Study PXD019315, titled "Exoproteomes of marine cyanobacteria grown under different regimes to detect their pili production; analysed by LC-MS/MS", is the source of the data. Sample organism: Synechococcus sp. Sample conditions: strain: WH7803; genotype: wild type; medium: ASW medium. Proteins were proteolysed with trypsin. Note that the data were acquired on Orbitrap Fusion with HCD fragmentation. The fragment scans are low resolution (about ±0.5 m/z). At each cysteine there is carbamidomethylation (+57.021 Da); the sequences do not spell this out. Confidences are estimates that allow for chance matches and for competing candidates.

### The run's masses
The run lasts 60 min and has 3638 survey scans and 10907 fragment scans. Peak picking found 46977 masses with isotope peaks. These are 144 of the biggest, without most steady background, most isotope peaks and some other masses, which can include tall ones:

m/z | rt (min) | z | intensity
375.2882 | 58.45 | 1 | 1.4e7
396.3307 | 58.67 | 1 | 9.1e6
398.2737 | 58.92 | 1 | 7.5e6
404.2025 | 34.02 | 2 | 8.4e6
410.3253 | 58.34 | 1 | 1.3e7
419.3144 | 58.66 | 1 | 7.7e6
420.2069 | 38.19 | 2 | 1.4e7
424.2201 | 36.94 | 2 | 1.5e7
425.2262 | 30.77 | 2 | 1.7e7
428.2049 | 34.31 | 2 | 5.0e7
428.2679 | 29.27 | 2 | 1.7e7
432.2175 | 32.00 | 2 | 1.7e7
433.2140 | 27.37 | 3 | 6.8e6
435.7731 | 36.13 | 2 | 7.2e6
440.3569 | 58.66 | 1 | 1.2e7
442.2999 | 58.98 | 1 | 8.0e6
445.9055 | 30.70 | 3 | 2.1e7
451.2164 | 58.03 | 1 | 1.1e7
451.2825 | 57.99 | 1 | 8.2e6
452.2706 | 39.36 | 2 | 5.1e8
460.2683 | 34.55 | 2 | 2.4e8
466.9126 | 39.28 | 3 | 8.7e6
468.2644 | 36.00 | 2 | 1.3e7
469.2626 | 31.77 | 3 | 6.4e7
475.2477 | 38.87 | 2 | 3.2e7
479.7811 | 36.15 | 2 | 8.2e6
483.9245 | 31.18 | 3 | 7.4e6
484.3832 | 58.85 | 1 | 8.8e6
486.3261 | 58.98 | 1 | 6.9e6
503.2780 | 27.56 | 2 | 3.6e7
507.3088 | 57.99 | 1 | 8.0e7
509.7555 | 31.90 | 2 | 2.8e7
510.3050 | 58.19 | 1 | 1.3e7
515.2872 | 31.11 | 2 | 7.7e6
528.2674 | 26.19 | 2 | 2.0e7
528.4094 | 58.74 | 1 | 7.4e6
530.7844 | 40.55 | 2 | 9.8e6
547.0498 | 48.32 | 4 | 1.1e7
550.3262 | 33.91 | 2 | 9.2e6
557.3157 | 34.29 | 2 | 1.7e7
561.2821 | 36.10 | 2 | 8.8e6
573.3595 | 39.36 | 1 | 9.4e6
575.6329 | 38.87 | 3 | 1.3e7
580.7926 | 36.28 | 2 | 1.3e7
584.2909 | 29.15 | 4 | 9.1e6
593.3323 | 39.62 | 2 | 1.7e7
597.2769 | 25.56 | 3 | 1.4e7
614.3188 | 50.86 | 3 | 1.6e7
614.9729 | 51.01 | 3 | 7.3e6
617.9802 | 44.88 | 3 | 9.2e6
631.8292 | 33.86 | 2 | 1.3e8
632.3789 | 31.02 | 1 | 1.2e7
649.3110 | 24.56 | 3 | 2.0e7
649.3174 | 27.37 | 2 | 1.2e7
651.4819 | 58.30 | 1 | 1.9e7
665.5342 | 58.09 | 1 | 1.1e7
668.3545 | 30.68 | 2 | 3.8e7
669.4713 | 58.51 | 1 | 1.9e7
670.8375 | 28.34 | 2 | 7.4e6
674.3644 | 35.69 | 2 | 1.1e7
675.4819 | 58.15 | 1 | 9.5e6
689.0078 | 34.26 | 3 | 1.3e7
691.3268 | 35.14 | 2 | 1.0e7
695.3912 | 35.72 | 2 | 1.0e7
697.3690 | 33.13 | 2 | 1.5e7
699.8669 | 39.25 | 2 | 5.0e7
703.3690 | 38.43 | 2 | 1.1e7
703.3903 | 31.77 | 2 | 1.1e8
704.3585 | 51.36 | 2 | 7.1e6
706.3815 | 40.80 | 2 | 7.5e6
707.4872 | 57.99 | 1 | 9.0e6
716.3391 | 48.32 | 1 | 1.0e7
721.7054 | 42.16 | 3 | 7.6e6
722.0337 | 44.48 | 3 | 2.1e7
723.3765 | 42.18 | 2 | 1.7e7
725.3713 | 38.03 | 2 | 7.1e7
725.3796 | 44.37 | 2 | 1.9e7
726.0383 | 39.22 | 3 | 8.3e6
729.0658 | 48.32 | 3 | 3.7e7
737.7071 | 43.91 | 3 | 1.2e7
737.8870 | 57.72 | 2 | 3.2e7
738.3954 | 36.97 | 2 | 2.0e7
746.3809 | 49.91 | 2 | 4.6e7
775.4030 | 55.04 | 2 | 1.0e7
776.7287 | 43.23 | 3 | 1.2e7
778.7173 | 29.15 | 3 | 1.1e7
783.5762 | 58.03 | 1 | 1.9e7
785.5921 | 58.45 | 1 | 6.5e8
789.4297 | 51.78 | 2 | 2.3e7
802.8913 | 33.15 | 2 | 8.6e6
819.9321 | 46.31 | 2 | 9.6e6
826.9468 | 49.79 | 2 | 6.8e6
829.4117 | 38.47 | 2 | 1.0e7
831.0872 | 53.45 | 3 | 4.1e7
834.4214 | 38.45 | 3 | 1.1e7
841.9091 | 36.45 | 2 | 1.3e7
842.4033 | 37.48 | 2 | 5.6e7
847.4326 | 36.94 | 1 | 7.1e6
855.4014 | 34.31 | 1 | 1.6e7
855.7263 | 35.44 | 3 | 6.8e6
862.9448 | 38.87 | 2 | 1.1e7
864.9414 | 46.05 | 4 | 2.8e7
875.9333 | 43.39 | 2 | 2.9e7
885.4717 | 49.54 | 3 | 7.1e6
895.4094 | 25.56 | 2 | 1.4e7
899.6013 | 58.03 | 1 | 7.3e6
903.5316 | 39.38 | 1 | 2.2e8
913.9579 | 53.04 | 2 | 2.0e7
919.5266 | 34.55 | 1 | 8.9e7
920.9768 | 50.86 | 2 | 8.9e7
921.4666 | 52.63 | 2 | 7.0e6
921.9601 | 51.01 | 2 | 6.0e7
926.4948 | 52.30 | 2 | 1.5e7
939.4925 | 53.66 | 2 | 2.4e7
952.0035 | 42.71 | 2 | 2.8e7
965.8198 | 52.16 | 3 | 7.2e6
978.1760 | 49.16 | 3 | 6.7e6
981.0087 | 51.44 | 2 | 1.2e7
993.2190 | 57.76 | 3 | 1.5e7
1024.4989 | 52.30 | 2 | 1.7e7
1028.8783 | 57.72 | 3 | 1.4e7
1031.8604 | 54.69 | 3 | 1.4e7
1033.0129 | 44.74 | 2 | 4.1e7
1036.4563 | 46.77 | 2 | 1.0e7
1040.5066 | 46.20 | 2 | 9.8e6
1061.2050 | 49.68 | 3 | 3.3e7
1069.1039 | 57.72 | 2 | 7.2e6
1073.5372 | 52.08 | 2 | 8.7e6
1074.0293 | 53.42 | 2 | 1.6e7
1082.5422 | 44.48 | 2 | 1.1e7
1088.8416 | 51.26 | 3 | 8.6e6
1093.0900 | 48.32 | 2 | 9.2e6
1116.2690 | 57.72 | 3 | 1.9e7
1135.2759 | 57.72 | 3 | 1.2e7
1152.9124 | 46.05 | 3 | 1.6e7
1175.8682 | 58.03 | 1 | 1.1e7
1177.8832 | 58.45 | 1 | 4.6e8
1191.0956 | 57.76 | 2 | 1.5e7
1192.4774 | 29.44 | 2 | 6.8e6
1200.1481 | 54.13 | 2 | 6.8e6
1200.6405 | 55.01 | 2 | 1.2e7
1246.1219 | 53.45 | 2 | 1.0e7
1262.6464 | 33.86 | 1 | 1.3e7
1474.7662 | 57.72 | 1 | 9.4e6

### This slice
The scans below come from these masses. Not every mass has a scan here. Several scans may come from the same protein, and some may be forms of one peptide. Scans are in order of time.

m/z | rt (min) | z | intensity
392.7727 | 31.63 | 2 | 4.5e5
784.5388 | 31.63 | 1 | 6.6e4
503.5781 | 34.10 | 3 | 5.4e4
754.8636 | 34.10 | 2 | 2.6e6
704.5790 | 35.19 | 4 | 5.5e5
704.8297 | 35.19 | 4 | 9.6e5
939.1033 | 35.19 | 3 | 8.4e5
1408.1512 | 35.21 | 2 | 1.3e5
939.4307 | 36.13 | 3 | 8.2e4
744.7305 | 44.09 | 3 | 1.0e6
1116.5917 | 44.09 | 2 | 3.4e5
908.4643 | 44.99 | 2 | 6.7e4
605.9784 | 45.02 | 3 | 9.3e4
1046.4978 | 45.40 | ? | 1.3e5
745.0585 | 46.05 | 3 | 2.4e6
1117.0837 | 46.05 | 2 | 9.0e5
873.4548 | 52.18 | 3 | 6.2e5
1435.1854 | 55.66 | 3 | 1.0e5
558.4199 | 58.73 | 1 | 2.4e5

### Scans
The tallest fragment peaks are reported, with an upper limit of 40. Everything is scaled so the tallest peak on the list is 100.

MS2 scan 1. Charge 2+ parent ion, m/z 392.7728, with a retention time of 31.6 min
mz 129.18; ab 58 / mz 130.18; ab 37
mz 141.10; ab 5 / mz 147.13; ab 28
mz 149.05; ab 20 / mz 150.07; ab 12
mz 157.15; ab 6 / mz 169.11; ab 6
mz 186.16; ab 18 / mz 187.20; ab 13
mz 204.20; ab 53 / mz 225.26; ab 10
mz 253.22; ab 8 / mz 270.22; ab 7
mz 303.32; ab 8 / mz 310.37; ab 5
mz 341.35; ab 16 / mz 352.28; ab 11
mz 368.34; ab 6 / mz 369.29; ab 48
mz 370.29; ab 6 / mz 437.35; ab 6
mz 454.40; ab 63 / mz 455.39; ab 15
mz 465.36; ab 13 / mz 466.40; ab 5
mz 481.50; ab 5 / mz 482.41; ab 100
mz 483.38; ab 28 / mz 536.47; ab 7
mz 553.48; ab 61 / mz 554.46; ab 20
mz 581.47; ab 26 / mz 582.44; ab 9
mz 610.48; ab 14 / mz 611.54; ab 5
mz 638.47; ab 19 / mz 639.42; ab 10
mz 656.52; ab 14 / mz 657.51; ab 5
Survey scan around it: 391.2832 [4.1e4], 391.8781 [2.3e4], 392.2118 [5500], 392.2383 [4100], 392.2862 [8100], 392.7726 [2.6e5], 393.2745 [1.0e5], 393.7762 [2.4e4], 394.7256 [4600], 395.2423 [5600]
Peptide call: RLVLVGK [85%]; none of these [15%]
What each peak is:
mz 129.18; ab 58; assignment a1 / mz 130.18; ab 37; assignment ?
mz 141.10; ab 5; assignment ? / mz 147.13; ab 28; assignment y1
mz 149.05; ab 20; assignment ? / mz 150.07; ab 12; assignment ?
mz 157.15; ab 6; assignment ? / mz 169.11; ab 6; assignment ?
mz 186.16; ab 18; assignment y2-18 / mz 187.20; ab 13; assignment ?
mz 204.20; ab 53; assignment y2 / mz 225.26; ab 10; assignment ?
mz 253.22; ab 8; assignment b2-17 / mz 270.22; ab 7; assignment b2
mz 303.32; ab 8; assignment y3 / mz 310.37; ab 5; assignment ?
mz 341.35; ab 16; assignment a3 / mz 352.28; ab 11; assignment b3-17
mz 368.34; ab 6; assignment ? / mz 369.29; ab 48; assignment b3
mz 370.29; ab 6; assignment b3 isotope / mz 437.35; ab 6; assignment ?
mz 454.40; ab 63; assignment ? / mz 455.39; ab 15; assignment ?
mz 465.36; ab 13; assignment b4-17 / mz 466.40; ab 5; assignment b4-17 isotope
mz 481.50; ab 5; assignment ? / mz 482.41; ab 100; assignment b4
mz 483.38; ab 28; assignment b4 isotope / mz 536.47; ab 7; assignment ?
mz 553.48; ab 61; assignment ? / mz 554.46; ab 20; assignment ?
mz 581.47; ab 26; assignment b5 / mz 582.44; ab 9; assignment b5 isotope
mz 610.48; ab 14; assignment a6 or y6-18 / mz 611.54; ab 5; assignment ?
mz 638.47; ab 19; assignment b6 / mz 639.42; ab 10; assignment b6 isotope
mz 656.52; ab 14; assignment ? / mz 657.51; ab 5; assignment ?

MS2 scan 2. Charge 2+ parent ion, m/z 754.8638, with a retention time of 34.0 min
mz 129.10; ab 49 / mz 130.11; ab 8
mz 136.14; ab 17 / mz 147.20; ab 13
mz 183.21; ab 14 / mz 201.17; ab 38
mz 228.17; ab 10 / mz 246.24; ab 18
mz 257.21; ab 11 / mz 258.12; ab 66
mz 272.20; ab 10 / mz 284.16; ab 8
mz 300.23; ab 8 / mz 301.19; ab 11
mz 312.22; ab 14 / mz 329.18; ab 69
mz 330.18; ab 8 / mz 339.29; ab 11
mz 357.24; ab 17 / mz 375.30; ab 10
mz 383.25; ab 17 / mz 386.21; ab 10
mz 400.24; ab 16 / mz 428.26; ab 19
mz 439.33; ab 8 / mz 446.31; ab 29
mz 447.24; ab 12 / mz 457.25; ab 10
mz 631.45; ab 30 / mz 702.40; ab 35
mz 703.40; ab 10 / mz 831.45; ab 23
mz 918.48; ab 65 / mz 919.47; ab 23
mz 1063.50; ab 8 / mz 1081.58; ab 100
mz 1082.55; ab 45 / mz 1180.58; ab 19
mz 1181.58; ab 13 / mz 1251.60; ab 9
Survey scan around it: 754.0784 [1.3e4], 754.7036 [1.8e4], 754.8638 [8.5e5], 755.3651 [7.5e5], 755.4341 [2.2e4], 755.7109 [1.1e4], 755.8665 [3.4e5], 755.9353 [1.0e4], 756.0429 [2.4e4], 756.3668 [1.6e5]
Peptide call: GAEAVYSEAGQAEVK [99%]
What each peak is:
mz 129.10; ab 49; assignment b2 / mz 130.11; ab 8; assignment ?
mz 136.14; ab 17; assignment immonium Y / mz 147.20; ab 13; assignment y1
mz 183.21; ab 14; assignment ? / mz 201.17; ab 38; assignment ?
mz 228.17; ab 10; assignment y2-18 / mz 246.24; ab 18; assignment y2
mz 257.21; ab 11; assignment ? / mz 258.12; ab 66; assignment b3
mz 272.20; ab 10; assignment ? / mz 284.16; ab 8; assignment ?
mz 300.23; ab 8; assignment ? / mz 301.19; ab 11; assignment a4
mz 312.22; ab 14; assignment ? / mz 329.18; ab 69; assignment b4
mz 330.18; ab 8; assignment ? / mz 339.29; ab 11; assignment ?
mz 357.24; ab 17; assignment y3-18 / mz 375.30; ab 10; assignment y3
mz 383.25; ab 17; assignment ? / mz 386.21; ab 10; assignment ?
mz 400.24; ab 16; assignment a5 / mz 428.26; ab 19; assignment b5
mz 439.33; ab 8; assignment ? / mz 446.31; ab 29; assignment y4
mz 447.24; ab 12; assignment ? / mz 457.25; ab 10; assignment ?
mz 631.45; ab 30; assignment y6 / mz 702.40; ab 35; assignment y7
mz 703.40; ab 10; assignment y7 isotope / mz 831.45; ab 23; assignment y8
mz 918.48; ab 65; assignment y9 / mz 919.47; ab 23; assignment y9 isotope
mz 1063.50; ab 8; assignment b11 / mz 1081.58; ab 100; assignment y10
mz 1082.55; ab 45; assignment y10 isotope / mz 1180.58; ab 19; assignment y11
mz 1181.58; ab 13; assignment y11 isotope / mz 1251.60; ab 9; assignment y12

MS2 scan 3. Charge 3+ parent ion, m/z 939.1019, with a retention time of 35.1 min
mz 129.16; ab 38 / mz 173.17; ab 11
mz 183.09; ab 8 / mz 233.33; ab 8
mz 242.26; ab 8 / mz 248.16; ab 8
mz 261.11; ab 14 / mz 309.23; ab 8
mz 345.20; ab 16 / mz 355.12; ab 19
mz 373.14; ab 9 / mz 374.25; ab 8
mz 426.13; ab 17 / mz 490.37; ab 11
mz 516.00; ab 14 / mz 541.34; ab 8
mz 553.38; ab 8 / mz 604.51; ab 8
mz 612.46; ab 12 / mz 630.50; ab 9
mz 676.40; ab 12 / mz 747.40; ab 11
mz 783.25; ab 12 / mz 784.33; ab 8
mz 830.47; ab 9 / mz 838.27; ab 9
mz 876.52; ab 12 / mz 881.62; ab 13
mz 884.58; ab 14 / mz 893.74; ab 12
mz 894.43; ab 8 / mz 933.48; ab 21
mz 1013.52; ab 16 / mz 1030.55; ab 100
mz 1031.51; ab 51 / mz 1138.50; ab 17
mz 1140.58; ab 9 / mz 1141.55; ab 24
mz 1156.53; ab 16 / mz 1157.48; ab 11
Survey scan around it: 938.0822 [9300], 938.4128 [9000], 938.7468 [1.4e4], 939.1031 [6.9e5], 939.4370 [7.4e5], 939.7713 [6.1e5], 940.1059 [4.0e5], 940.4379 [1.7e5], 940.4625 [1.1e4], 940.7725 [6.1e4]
Peptide call: EAGDACFNKYPYLKQPGEAGENQTK [90%]
What each peak is:
mz 129.16; ab 38; assignment y1-18 / mz 173.17; ab 11; assignment a2
mz 183.09; ab 8; assignment b2-18 / mz 233.33; ab 8; assignment ?
mz 242.26; ab 8; assignment ? / mz 248.16; ab 8; assignment y2
mz 261.11; ab 14; assignment ? / mz 309.23; ab 8; assignment ?
mz 345.20; ab 16; assignment a4 / mz 355.12; ab 19; assignment b4-18
mz 373.14; ab 9; assignment b4 / mz 374.25; ab 8; assignment ?
mz 426.13; ab 17; assignment b5-18 / mz 490.37; ab 11; assignment y4
mz 516.00; ab 14; assignment y10^2+ or y14-18^3+ / mz 541.34; ab 8; assignment ?
mz 553.38; ab 8; assignment ? / mz 604.51; ab 8; assignment b6
mz 612.46; ab 12; assignment ? / mz 630.50; ab 9; assignment ?
mz 676.40; ab 12; assignment y6 / mz 747.40; ab 11; assignment y7
mz 783.25; ab 12; assignment ? / mz 784.33; ab 8; assignment ?
mz 830.47; ab 9; assignment y15^2+ / mz 838.27; ab 9; assignment ?
mz 876.52; ab 12; assignment y8 / mz 881.62; ab 13; assignment ?
mz 884.58; ab 14; assignment ? / mz 893.74; ab 12; assignment b15^2+
mz 894.43; ab 8; assignment ? / mz 933.48; ab 21; assignment y9
mz 1013.52; ab 16; assignment y10-17 / mz 1030.55; ab 100; assignment y10
mz 1031.51; ab 51; assignment y10 isotope / mz 1138.50; ab 17; assignment b10-18
mz 1140.58; ab 9; assignment y11-18 / mz 1141.55; ab 24; assignment y11-17
mz 1156.53; ab 16; assignment b10 / mz 1157.48; ab 11; assignment b10 isotope

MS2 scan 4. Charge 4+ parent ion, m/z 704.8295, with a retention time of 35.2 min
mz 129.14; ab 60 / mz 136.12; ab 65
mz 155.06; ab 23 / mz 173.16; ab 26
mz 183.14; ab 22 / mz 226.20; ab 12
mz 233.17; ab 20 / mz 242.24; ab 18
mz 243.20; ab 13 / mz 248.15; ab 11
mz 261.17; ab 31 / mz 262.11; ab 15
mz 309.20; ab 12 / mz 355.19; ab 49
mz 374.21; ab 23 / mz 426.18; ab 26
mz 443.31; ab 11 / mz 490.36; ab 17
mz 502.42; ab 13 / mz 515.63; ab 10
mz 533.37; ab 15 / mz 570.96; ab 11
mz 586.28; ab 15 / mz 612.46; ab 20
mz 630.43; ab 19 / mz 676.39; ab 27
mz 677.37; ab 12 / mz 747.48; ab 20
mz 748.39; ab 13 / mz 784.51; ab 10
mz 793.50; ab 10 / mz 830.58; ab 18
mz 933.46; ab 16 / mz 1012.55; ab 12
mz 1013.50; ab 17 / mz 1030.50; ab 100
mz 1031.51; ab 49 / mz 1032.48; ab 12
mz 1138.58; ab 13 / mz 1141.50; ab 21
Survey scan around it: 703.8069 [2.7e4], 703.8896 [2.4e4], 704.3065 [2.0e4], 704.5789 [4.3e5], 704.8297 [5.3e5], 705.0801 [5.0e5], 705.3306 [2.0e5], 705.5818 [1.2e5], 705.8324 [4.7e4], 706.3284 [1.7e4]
Peptide call: EAGDACFNKYPYLKQPGEAGENQTK selected as M+1 [90%]
What each peak is:
mz 129.14; ab 60; assignment y1-18 / mz 136.12; ab 65; assignment immonium Y
mz 155.06; ab 23; assignment ? / mz 173.16; ab 26; assignment a2
mz 183.14; ab 22; assignment b2-18 / mz 226.20; ab 12; assignment ?
mz 233.17; ab 20; assignment ? / mz 242.24; ab 18; assignment ?
mz 243.20; ab 13; assignment ? / mz 248.15; ab 11; assignment y2
mz 261.17; ab 31; assignment ? / mz 262.11; ab 15; assignment ?
mz 309.20; ab 12; assignment ? / mz 355.19; ab 49; assignment b4-18
mz 374.21; ab 23; assignment y7^2+ / mz 426.18; ab 26; assignment b5-18
mz 443.31; ab 11; assignment ? / mz 490.36; ab 17; assignment y4
mz 502.42; ab 13; assignment ? / mz 515.63; ab 10; assignment ?
mz 533.37; ab 15; assignment ? / mz 570.96; ab 11; assignment ?
mz 586.28; ab 15; assignment b6-18 / mz 612.46; ab 20; assignment ?
mz 630.43; ab 19; assignment ? / mz 676.39; ab 27; assignment y6
mz 677.37; ab 12; assignment y6 isotope / mz 747.48; ab 20; assignment y7
mz 748.39; ab 13; assignment ? / mz 784.51; ab 10; assignment ?
mz 793.50; ab 10; assignment ? / mz 830.58; ab 18; assignment y15^2+
mz 933.46; ab 16; assignment y9 / mz 1012.55; ab 12; assignment y10-18
mz 1013.50; ab 17; assignment y10-17 / mz 1030.50; ab 100; assignment y10
mz 1031.51; ab 49; assignment y10 isotope / mz 1032.48; ab 12; assignment ?
mz 1138.58; ab 13; assignment b10-18 / mz 1141.50; ab 21; assignment y11-17

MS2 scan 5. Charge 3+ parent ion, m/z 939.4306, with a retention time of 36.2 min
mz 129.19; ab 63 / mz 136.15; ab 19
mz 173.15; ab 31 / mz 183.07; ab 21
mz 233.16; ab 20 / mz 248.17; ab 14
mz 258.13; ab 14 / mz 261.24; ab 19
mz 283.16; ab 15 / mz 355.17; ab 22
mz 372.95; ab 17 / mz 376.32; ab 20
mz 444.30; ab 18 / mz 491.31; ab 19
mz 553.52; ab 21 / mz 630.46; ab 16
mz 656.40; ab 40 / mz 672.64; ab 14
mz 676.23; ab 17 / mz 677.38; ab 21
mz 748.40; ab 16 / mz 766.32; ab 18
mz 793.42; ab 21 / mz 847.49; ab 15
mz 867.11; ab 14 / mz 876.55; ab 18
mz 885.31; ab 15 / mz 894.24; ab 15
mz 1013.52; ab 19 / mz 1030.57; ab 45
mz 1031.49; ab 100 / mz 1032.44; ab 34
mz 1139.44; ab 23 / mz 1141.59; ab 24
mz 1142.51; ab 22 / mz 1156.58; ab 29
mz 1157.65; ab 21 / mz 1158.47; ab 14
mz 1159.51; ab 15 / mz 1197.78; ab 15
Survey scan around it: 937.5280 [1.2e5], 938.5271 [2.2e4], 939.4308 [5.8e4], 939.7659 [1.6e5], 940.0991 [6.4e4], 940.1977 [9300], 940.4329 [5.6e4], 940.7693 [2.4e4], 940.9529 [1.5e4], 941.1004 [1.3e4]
Peptide call: EAGDACFNKYPYLKQPGEAGEN[Deamidated]QTK [80%]; EAGDACFNKYPYLKQPGEAGENQ[Deamidated]TK [10%]
Same sequence; the site is what is uncertain.
What each peak is (first sequence):
mz 129.19; ab 63; assignment y1-18 / mz 136.15; ab 19; assignment immonium Y
mz 173.15; ab 31; assignment a2 / mz 183.07; ab 21; assignment b2-18
mz 233.16; ab 20; assignment ? / mz 248.17; ab 14; assignment y2
mz 258.13; ab 14; assignment b3 / mz 261.24; ab 19; assignment ?
mz 283.16; ab 15; assignment ? / mz 355.17; ab 22; assignment b4-18
mz 372.95; ab 17; assignment ? / mz 376.32; ab 20; assignment y3
mz 444.30; ab 18; assignment b5 / mz 491.31; ab 19; assignment y4
mz 553.52; ab 21; assignment b14^3+ / mz 630.46; ab 16; assignment ?
mz 656.40; ab 40; assignment ? / mz 672.64; ab 14; assignment ?
mz 676.23; ab 17; assignment ? / mz 677.38; ab 21; assignment y6
mz 748.40; ab 16; assignment y7 / mz 766.32; ab 18; assignment ?
mz 793.42; ab 21; assignment ? / mz 847.49; ab 15; assignment ?
mz 867.11; ab 14; assignment ? / mz 876.55; ab 18; assignment ?
mz 885.31; ab 15; assignment ? / mz 894.24; ab 15; assignment ?
mz 1013.52; ab 19; assignment y10-18 / mz 1030.57; ab 45; assignment ?
mz 1031.49; ab 100; assignment y10 / mz 1032.44; ab 34; assignment y10 isotope
mz 1139.44; ab 23; assignment b10-17 / mz 1141.59; ab 24; assignment y11-18
mz 1142.51; ab 22; assignment ? / mz 1156.58; ab 29; assignment b10
mz 1157.65; ab 21; assignment b10 isotope / mz 1158.47; ab 14; assignment ?
mz 1159.51; ab 15; assignment y11 / mz 1197.78; ab 15; assignment ?

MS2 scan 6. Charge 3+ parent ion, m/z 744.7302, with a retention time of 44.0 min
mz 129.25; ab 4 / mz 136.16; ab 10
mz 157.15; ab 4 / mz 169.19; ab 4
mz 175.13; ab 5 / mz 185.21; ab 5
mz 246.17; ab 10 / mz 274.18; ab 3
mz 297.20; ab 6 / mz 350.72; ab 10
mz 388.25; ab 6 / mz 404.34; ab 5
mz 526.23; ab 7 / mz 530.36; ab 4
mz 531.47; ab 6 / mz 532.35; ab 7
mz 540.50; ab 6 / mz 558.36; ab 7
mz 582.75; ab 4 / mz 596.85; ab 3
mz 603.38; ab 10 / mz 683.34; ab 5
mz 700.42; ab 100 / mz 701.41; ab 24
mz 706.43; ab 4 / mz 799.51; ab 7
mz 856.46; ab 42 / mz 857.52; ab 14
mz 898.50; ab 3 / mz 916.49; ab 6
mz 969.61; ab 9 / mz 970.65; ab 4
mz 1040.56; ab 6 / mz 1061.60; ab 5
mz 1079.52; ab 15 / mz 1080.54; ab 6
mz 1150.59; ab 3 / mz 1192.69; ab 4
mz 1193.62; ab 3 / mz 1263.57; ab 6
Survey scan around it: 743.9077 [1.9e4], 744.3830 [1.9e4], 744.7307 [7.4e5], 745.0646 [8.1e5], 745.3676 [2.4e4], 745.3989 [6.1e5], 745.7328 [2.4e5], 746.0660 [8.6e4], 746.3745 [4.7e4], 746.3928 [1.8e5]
Peptide call: CLNGLKETYIALGVPAQSAAR [99%]
What each peak is:
mz 129.25; ab 4; assignment ? / mz 136.16; ab 10; assignment immonium Y
mz 157.15; ab 4; assignment y1-18 / mz 169.19; ab 4; assignment ?
mz 175.13; ab 5; assignment y1 / mz 185.21; ab 5; assignment ?
mz 246.17; ab 10; assignment y2 / mz 274.18; ab 3; assignment b2
mz 297.20; ab 6; assignment ? / mz 350.72; ab 10; assignment y7^2+
mz 388.25; ab 6; assignment b3 / mz 404.34; ab 5; assignment y4
mz 526.23; ab 7; assignment ? / mz 530.36; ab 4; assignment a5
mz 531.47; ab 6; assignment ? / mz 532.35; ab 7; assignment y5
mz 540.50; ab 6; assignment ? / mz 558.36; ab 7; assignment b5
mz 582.75; ab 4; assignment ? / mz 596.85; ab 3; assignment ?
mz 603.38; ab 10; assignment y6 / mz 683.34; ab 5; assignment y7-17
mz 700.42; ab 100; assignment y7 / mz 701.41; ab 24; assignment y7 isotope
mz 706.43; ab 4; assignment ? / mz 799.51; ab 7; assignment y8
mz 856.46; ab 42; assignment y9 / mz 857.52; ab 14; assignment y9 isotope
mz 898.50; ab 3; assignment b8-18 / mz 916.49; ab 6; assignment b8
mz 969.61; ab 9; assignment y10 / mz 970.65; ab 4; assignment y10 isotope
mz 1040.56; ab 6; assignment y11 / mz 1061.60; ab 5; assignment b9-18
mz 1079.52; ab 15; assignment b9 / mz 1080.54; ab 6; assignment b9 isotope
mz 1150.59; ab 3; assignment ? / mz 1192.69; ab 4; assignment b10
mz 1193.62; ab 3; assignment b10 isotope / mz 1263.57; ab 6; assignment b11

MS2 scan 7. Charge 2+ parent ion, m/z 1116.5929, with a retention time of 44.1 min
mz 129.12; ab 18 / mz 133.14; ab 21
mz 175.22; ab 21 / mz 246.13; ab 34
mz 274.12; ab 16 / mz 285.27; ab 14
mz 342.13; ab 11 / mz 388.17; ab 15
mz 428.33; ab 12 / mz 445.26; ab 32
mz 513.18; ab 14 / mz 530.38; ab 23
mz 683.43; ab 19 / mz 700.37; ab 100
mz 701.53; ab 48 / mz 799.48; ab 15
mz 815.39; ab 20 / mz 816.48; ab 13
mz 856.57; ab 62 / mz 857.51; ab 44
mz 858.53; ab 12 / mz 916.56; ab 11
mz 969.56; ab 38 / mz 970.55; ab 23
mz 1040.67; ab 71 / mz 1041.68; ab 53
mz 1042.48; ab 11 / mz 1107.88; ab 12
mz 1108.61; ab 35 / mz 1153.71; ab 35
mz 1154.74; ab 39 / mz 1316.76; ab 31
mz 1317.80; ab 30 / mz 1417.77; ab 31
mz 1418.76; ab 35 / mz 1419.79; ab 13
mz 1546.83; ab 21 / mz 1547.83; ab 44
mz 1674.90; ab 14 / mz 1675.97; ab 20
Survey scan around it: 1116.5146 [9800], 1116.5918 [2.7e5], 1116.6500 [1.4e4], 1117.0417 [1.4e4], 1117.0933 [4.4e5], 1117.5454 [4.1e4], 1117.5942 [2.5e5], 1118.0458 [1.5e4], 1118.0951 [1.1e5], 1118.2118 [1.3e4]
Same neutral mass as scan 6, in a different charge state and at about the same time. Recurring here: that scan's b3, b8, y1, y7, y8, y9, y10 and y11.
Peptide call: CLNGLKETYIALGVPAQSAAR [99%]
What each peak is:
mz 129.12; ab 18; assignment ? / mz 133.14; ab 21; assignment a1
mz 175.22; ab 21; assignment y1 / mz 246.13; ab 34; assignment y2 or a2
mz 274.12; ab 16; assignment b2 / mz 285.27; ab 14; assignment ?
mz 342.13; ab 11; assignment ? / mz 388.17; ab 15; assignment b3
mz 428.33; ab 12; assignment b4-17 / mz 445.26; ab 32; assignment b4
mz 513.18; ab 14; assignment ? / mz 530.38; ab 23; assignment a5
mz 683.43; ab 19; assignment y7-17 / mz 700.37; ab 100; assignment y7
mz 701.53; ab 48; assignment y7 isotope / mz 799.48; ab 15; assignment y8
mz 815.39; ab 20; assignment b7 / mz 816.48; ab 13; assignment b7 isotope
mz 856.57; ab 62; assignment y9 / mz 857.51; ab 44; assignment ?
mz 858.53; ab 12; assignment ? / mz 916.56; ab 11; assignment b8
mz 969.56; ab 38; assignment y10 / mz 970.55; ab 23; assignment y10 isotope
mz 1040.67; ab 71; assignment y11 / mz 1041.68; ab 53; assignment y11 isotope
mz 1042.48; ab 11; assignment ? / mz 1107.88; ab 12; assignment precursor-18^2+
mz 1108.61; ab 35; assignment ? / mz 1153.71; ab 35; assignment y12
mz 1154.74; ab 39; assignment ? / mz 1316.76; ab 31; assignment y13
mz 1317.80; ab 30; assignment y13 isotope / mz 1417.77; ab 31; assignment y14
mz 1418.76; ab 35; assignment ? / mz 1419.79; ab 13; assignment ?
mz 1546.83; ab 21; assignment y15 / mz 1547.83; ab 44; assignment ?
mz 1674.90; ab 14; assignment y16 / mz 1675.97; ab 20; assignment ?

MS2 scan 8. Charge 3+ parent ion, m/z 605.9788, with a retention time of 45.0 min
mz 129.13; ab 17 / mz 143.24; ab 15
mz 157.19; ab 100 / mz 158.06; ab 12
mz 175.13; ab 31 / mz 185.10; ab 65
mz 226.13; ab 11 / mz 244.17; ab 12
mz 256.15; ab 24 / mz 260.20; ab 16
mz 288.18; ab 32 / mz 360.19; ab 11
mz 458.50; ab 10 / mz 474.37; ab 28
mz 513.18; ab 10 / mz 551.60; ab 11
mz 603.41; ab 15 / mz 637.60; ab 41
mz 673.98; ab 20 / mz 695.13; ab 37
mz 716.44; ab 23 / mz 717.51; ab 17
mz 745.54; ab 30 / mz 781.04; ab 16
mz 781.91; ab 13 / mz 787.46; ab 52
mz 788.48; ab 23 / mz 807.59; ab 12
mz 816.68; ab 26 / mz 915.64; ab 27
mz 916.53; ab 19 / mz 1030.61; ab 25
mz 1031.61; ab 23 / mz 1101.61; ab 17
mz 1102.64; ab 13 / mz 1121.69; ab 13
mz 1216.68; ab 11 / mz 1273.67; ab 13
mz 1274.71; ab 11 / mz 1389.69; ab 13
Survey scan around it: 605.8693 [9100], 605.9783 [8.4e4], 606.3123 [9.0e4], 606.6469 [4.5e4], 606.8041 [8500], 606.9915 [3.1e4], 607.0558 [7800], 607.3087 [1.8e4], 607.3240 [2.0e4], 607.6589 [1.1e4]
Peptide call: ALAATDGDADKAIEWLR [99%]
What each peak is:
mz 129.13; ab 17; assignment ? / mz 143.24; ab 15; assignment ?
mz 157.19; ab 100; assignment a2 / mz 158.06; ab 12; assignment ?
mz 175.13; ab 31; assignment y1 / mz 185.10; ab 65; assignment b2
mz 226.13; ab 11; assignment ? / mz 244.17; ab 12; assignment ?
mz 256.15; ab 24; assignment b3 / mz 260.20; ab 16; assignment ?
mz 288.18; ab 32; assignment y2 / mz 360.19; ab 11; assignment ?
mz 458.50; ab 10; assignment y7^2+ / mz 474.37; ab 28; assignment y3
mz 513.18; ab 10; assignment ? / mz 551.60; ab 11; assignment y9^2+
mz 603.41; ab 15; assignment y4 / mz 637.60; ab 41; assignment y11^2+
mz 673.98; ab 20; assignment ? / mz 695.13; ab 37; assignment y12^2+
mz 716.44; ab 23; assignment y5 / mz 717.51; ab 17; assignment ?
mz 745.54; ab 30; assignment y13^2+ / mz 781.04; ab 16; assignment y14^2+
mz 781.91; ab 13; assignment ? / mz 787.46; ab 52; assignment y6
mz 788.48; ab 23; assignment y6 isotope / mz 807.59; ab 12; assignment y15-18^2+
mz 816.68; ab 26; assignment y15^2+ / mz 915.64; ab 27; assignment y7
mz 916.53; ab 19; assignment y7 isotope / mz 1030.61; ab 25; assignment y8
mz 1031.61; ab 23; assignment ? / mz 1101.61; ab 17; assignment y9
mz 1102.64; ab 13; assignment y9 isotope / mz 1121.69; ab 13; assignment ?
mz 1216.68; ab 11; assignment y10 / mz 1273.67; ab 13; assignment y11
mz 1274.71; ab 11; assignment y11 isotope / mz 1389.69; ab 13; assignment ?

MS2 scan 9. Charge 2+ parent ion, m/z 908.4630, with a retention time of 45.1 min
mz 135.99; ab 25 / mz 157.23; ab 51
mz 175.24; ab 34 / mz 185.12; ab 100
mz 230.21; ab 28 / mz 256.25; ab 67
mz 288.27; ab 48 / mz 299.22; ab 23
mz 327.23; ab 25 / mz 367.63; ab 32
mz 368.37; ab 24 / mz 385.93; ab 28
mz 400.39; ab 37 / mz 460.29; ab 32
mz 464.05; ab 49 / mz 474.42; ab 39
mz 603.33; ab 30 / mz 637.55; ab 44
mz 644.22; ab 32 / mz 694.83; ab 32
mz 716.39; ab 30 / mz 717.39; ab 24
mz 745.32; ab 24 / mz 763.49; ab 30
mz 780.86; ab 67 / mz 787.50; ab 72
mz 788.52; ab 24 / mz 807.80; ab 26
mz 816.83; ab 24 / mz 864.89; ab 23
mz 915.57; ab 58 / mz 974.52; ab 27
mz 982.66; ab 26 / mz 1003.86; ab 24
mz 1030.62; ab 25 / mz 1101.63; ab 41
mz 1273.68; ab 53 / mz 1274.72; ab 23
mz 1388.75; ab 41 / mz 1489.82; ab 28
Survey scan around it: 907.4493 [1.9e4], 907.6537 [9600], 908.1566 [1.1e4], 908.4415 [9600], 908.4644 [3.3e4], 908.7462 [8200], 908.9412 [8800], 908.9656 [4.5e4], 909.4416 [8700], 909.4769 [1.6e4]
The same neutral mass as scan 8, at another charge and at about the same time. Shared peaks include that scan's y8, y9, y11, y11^2+, y12^2+, y13^2+, y14^2+ and y15^2+.
Peptide call: ALAATDGDADKAIEWLR [99%]
What each peak is:
mz 135.99; ab 25; assignment ? / mz 157.23; ab 51; assignment a2
mz 175.24; ab 34; assignment y1 / mz 185.12; ab 100; assignment b2
mz 230.21; ab 28; assignment ? / mz 256.25; ab 67; assignment b3
mz 288.27; ab 48; assignment y2 / mz 299.22; ab 23; assignment a4
mz 327.23; ab 25; assignment b4 / mz 367.63; ab 32; assignment ?
mz 368.37; ab 24; assignment ? / mz 385.93; ab 28; assignment ?
mz 400.39; ab 37; assignment ? / mz 460.29; ab 32; assignment ?
mz 464.05; ab 49; assignment ? / mz 474.42; ab 39; assignment y3
mz 603.33; ab 30; assignment y4 / mz 637.55; ab 44; assignment y11^2+
mz 644.22; ab 32; assignment ? / mz 694.83; ab 32; assignment y12^2+
mz 716.39; ab 30; assignment y5 / mz 717.39; ab 24; assignment ?
mz 745.32; ab 24; assignment y13^2+ / mz 763.49; ab 30; assignment ?
mz 780.86; ab 67; assignment y14^2+ / mz 787.50; ab 72; assignment y6
mz 788.52; ab 24; assignment y6 isotope / mz 807.80; ab 26; assignment ?
mz 816.83; ab 24; assignment y15^2+ / mz 864.89; ab 23; assignment ?
mz 915.57; ab 58; assignment y7 / mz 974.52; ab 27; assignment ?
mz 982.66; ab 26; assignment ? / mz 1003.86; ab 24; assignment ?
mz 1030.62; ab 25; assignment y8 / mz 1101.63; ab 41; assignment y9
mz 1273.68; ab 53; assignment y11 / mz 1274.72; ab 23; assignment y11 isotope
mz 1388.75; ab 41; assignment y12 / mz 1489.82; ab 28; assignment y13

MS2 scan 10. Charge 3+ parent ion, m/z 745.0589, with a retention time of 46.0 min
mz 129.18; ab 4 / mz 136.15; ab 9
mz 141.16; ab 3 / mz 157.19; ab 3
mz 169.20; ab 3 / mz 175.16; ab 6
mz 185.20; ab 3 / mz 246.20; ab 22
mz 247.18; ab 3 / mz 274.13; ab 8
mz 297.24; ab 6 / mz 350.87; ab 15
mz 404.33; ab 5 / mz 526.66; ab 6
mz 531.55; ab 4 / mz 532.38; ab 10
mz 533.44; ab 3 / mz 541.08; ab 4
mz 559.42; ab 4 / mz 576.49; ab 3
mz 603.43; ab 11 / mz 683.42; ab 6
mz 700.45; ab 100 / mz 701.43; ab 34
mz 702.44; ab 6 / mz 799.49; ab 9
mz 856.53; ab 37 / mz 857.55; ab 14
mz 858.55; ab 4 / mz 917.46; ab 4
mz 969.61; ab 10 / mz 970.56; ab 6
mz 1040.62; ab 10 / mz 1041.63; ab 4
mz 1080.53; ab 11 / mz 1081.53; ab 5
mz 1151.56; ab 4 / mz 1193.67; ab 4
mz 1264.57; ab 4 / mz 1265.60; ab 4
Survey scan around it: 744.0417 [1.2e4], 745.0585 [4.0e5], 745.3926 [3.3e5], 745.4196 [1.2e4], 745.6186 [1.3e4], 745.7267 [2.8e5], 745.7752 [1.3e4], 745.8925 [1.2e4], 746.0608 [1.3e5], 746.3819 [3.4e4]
Compared with scan 7, this peptide measures about 0.98 Da heavier. Recurring here: scan 7's b2, y1, y7, y8, y9, y10 and y11.
Peptide call: CLN[Deamidated]GLKETYIALGVPAQSAAR [90%]
What each peak is:
mz 129.18; ab 4; assignment ? / mz 136.15; ab 9; assignment immonium Y
mz 141.16; ab 3; assignment ? / mz 157.19; ab 3; assignment y1-18
mz 169.20; ab 3; assignment ? / mz 175.16; ab 6; assignment y1
mz 185.20; ab 3; assignment ? / mz 246.20; ab 22; assignment y2
mz 247.18; ab 3; assignment ? / mz 274.13; ab 8; assignment b2
mz 297.24; ab 6; assignment ? / mz 350.87; ab 15; assignment y7^2+
mz 404.33; ab 5; assignment y4 / mz 526.66; ab 6; assignment ?
mz 531.55; ab 4; assignment ? / mz 532.38; ab 10; assignment y5
mz 533.44; ab 3; assignment y5 isotope / mz 541.08; ab 4; assignment ?
mz 559.42; ab 4; assignment ? / mz 576.49; ab 3; assignment ?
mz 603.43; ab 11; assignment y6 / mz 683.42; ab 6; assignment y7-17
mz 700.45; ab 100; assignment y7 / mz 701.43; ab 34; assignment y7 isotope
mz 702.44; ab 6; assignment ? / mz 799.49; ab 9; assignment y8
mz 856.53; ab 37; assignment y9 / mz 857.55; ab 14; assignment y9 isotope
mz 858.55; ab 4; assignment ? / mz 917.46; ab 4; assignment b8
mz 969.61; ab 10; assignment y10 / mz 970.56; ab 6; assignment y10 isotope
mz 1040.62; ab 10; assignment y11 / mz 1041.63; ab 4; assignment y11 isotope
mz 1080.53; ab 11; assignment b9 / mz 1081.53; ab 5; assignment b9 isotope
mz 1151.56; ab 4; assignment ? / mz 1193.67; ab 4; assignment b10
mz 1264.57; ab 4; assignment b11 / mz 1265.60; ab 4; assignment b11 isotope

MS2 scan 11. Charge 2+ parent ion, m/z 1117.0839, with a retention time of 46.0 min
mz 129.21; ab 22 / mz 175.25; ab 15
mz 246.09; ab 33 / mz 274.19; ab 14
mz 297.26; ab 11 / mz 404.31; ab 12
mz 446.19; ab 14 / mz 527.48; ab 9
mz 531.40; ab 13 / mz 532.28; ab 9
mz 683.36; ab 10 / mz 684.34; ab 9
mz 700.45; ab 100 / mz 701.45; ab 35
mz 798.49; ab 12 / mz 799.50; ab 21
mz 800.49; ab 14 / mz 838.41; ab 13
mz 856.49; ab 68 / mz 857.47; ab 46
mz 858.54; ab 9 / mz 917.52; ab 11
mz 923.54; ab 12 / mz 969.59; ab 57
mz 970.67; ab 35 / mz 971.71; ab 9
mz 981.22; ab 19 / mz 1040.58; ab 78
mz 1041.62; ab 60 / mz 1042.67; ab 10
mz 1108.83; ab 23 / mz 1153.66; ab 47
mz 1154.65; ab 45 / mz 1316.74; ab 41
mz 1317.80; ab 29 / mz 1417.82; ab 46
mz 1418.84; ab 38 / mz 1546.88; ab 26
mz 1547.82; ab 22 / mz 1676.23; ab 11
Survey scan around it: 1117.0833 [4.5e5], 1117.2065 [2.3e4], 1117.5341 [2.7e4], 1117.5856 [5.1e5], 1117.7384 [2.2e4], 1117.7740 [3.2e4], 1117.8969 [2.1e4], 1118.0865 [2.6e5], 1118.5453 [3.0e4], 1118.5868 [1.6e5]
Same neutral mass as scan 10, in a different charge state and at about the same time. The peaks in common include scan 10's y1, y4, y5, y7, y8, y9, y10 and y11.
Peptide call: CLN[Deamidated]GLKETYIALGVPAQSAAR [80%]; none of these [20%]
What each peak is:
mz 129.21; ab 22; assignment ? / mz 175.25; ab 15; assignment y1
mz 246.09; ab 33; assignment a2 or y2 / mz 274.19; ab 14; assignment b2
mz 297.26; ab 11; assignment ? / mz 404.31; ab 12; assignment y4
mz 446.19; ab 14; assignment b4 / mz 527.48; ab 9; assignment ?
mz 531.40; ab 13; assignment a5 / mz 532.28; ab 9; assignment y5
mz 683.36; ab 10; assignment y7-17 / mz 684.34; ab 9; assignment ?
mz 700.45; ab 100; assignment y7 / mz 701.45; ab 35; assignment y7 isotope
mz 798.49; ab 12; assignment b7-18 / mz 799.50; ab 21; assignment y8
mz 800.49; ab 14; assignment y8 isotope / mz 838.41; ab 13; assignment y9-18 or y16^2+
mz 856.49; ab 68; assignment y9 / mz 857.47; ab 46; assignment y9 isotope
mz 858.54; ab 9; assignment ? / mz 917.52; ab 11; assignment b8
mz 923.54; ab 12; assignment ? / mz 969.59; ab 57; assignment y10
mz 970.67; ab 35; assignment y10 isotope / mz 971.71; ab 9; assignment ?
mz 981.22; ab 19; assignment ? / mz 1040.58; ab 78; assignment y11
mz 1041.62; ab 60; assignment y11 isotope / mz 1042.67; ab 10; assignment ?
mz 1108.83; ab 23; assignment ? / mz 1153.66; ab 47; assignment y12
mz 1154.65; ab 45; assignment ? / mz 1316.74; ab 41; assignment y13
mz 1317.80; ab 29; assignment y13 isotope / mz 1417.82; ab 46; assignment y14
mz 1418.84; ab 38; assignment y14 isotope / mz 1546.88; ab 26; assignment y15
mz 1547.82; ab 22; assignment y15 isotope / mz 1676.23; ab 11; assignment ?

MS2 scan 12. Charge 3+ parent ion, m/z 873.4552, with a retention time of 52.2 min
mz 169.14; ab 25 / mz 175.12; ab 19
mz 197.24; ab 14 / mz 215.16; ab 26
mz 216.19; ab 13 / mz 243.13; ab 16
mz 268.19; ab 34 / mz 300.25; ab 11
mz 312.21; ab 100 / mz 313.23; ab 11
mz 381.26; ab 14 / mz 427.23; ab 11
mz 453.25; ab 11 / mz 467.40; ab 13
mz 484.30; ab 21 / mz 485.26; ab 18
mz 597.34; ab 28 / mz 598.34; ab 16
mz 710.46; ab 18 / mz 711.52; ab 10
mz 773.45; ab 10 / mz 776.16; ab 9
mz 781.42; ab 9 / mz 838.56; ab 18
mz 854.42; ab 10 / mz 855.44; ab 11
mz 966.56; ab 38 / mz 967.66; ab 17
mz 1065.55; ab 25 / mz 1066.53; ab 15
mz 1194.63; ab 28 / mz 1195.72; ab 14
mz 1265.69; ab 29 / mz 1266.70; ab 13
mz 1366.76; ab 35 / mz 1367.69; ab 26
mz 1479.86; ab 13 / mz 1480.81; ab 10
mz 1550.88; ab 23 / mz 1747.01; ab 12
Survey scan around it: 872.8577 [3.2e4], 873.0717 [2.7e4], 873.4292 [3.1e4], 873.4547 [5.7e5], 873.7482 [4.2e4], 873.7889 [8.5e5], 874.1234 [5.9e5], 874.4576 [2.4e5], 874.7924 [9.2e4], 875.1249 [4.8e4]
Peptide call: IEGTNTAGQPVALTAEVQQLLGDHR [99%]
What each peak is:
mz 169.14; ab 25; assignment ? / mz 175.12; ab 19; assignment y1
mz 197.24; ab 14; assignment ? / mz 215.16; ab 26; assignment a2
mz 216.19; ab 13; assignment ? / mz 243.13; ab 16; assignment b2
mz 268.19; ab 34; assignment ? / mz 300.25; ab 11; assignment b3
mz 312.21; ab 100; assignment y2 / mz 313.23; ab 11; assignment ?
mz 381.26; ab 14; assignment ? / mz 427.23; ab 11; assignment y3
mz 453.25; ab 11; assignment ? / mz 467.40; ab 13; assignment ?
mz 484.30; ab 21; assignment y4 / mz 485.26; ab 18; assignment ?
mz 597.34; ab 28; assignment y5 / mz 598.34; ab 16; assignment ?
mz 710.46; ab 18; assignment y6 / mz 711.52; ab 10; assignment y6 isotope
mz 773.45; ab 10; assignment ? / mz 776.16; ab 9; assignment y14^2+
mz 781.42; ab 9; assignment ? / mz 838.56; ab 18; assignment y7
mz 854.42; ab 10; assignment b9-18 / mz 855.44; ab 11; assignment b9-17
mz 966.56; ab 38; assignment y8 / mz 967.66; ab 17; assignment y8 isotope
mz 1065.55; ab 25; assignment y9 / mz 1066.53; ab 15; assignment y9 isotope
mz 1194.63; ab 28; assignment y10 / mz 1195.72; ab 14; assignment y10 isotope
mz 1265.69; ab 29; assignment y11 / mz 1266.70; ab 13; assignment y11 isotope
mz 1366.76; ab 35; assignment y12 / mz 1367.69; ab 26; assignment y12 isotope
mz 1479.86; ab 13; assignment y13 / mz 1480.81; ab 10; assignment y13 isotope
mz 1550.88; ab 23; assignment y14 / mz 1747.01; ab 12; assignment y16

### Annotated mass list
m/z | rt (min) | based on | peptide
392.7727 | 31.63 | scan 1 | RLVLVGK
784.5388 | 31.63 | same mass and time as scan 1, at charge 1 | RLVLVGK
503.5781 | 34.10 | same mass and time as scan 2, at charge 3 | GAEAVYSEAGQAEVK
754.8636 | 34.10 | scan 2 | GAEAVYSEAGQAEVK
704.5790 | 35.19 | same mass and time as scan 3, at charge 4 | EAGDACFNKYPYLKQPGEAGENQTK
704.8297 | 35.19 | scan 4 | EAGDACFNKYPYLKQPGEAGENQTK selected as M+1
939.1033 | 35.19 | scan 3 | EAGDACFNKYPYLKQPGEAGENQTK
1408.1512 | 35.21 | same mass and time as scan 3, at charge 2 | EAGDACFNKYPYLKQPGEAGENQTK
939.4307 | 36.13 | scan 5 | EAGDACFNKYPYLKQPGEAGEN[Deamidated]QTK (site uncertain)
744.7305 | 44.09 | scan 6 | CLNGLKETYIALGVPAQSAAR
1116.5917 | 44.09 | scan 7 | CLNGLKETYIALGVPAQSAAR
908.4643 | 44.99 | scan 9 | ALAATDGDADKAIEWLR
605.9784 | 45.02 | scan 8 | ALAATDGDADKAIEWLR
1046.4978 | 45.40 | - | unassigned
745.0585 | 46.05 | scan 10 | CLN[Deamidated]GLKETYIALGVPAQSAAR
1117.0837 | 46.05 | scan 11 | CLN[Deamidated]GLKETYIALGVPAQSAAR (uncertain)
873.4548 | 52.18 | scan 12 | IEGTNTAGQPVALTAEVQQLLGDHR
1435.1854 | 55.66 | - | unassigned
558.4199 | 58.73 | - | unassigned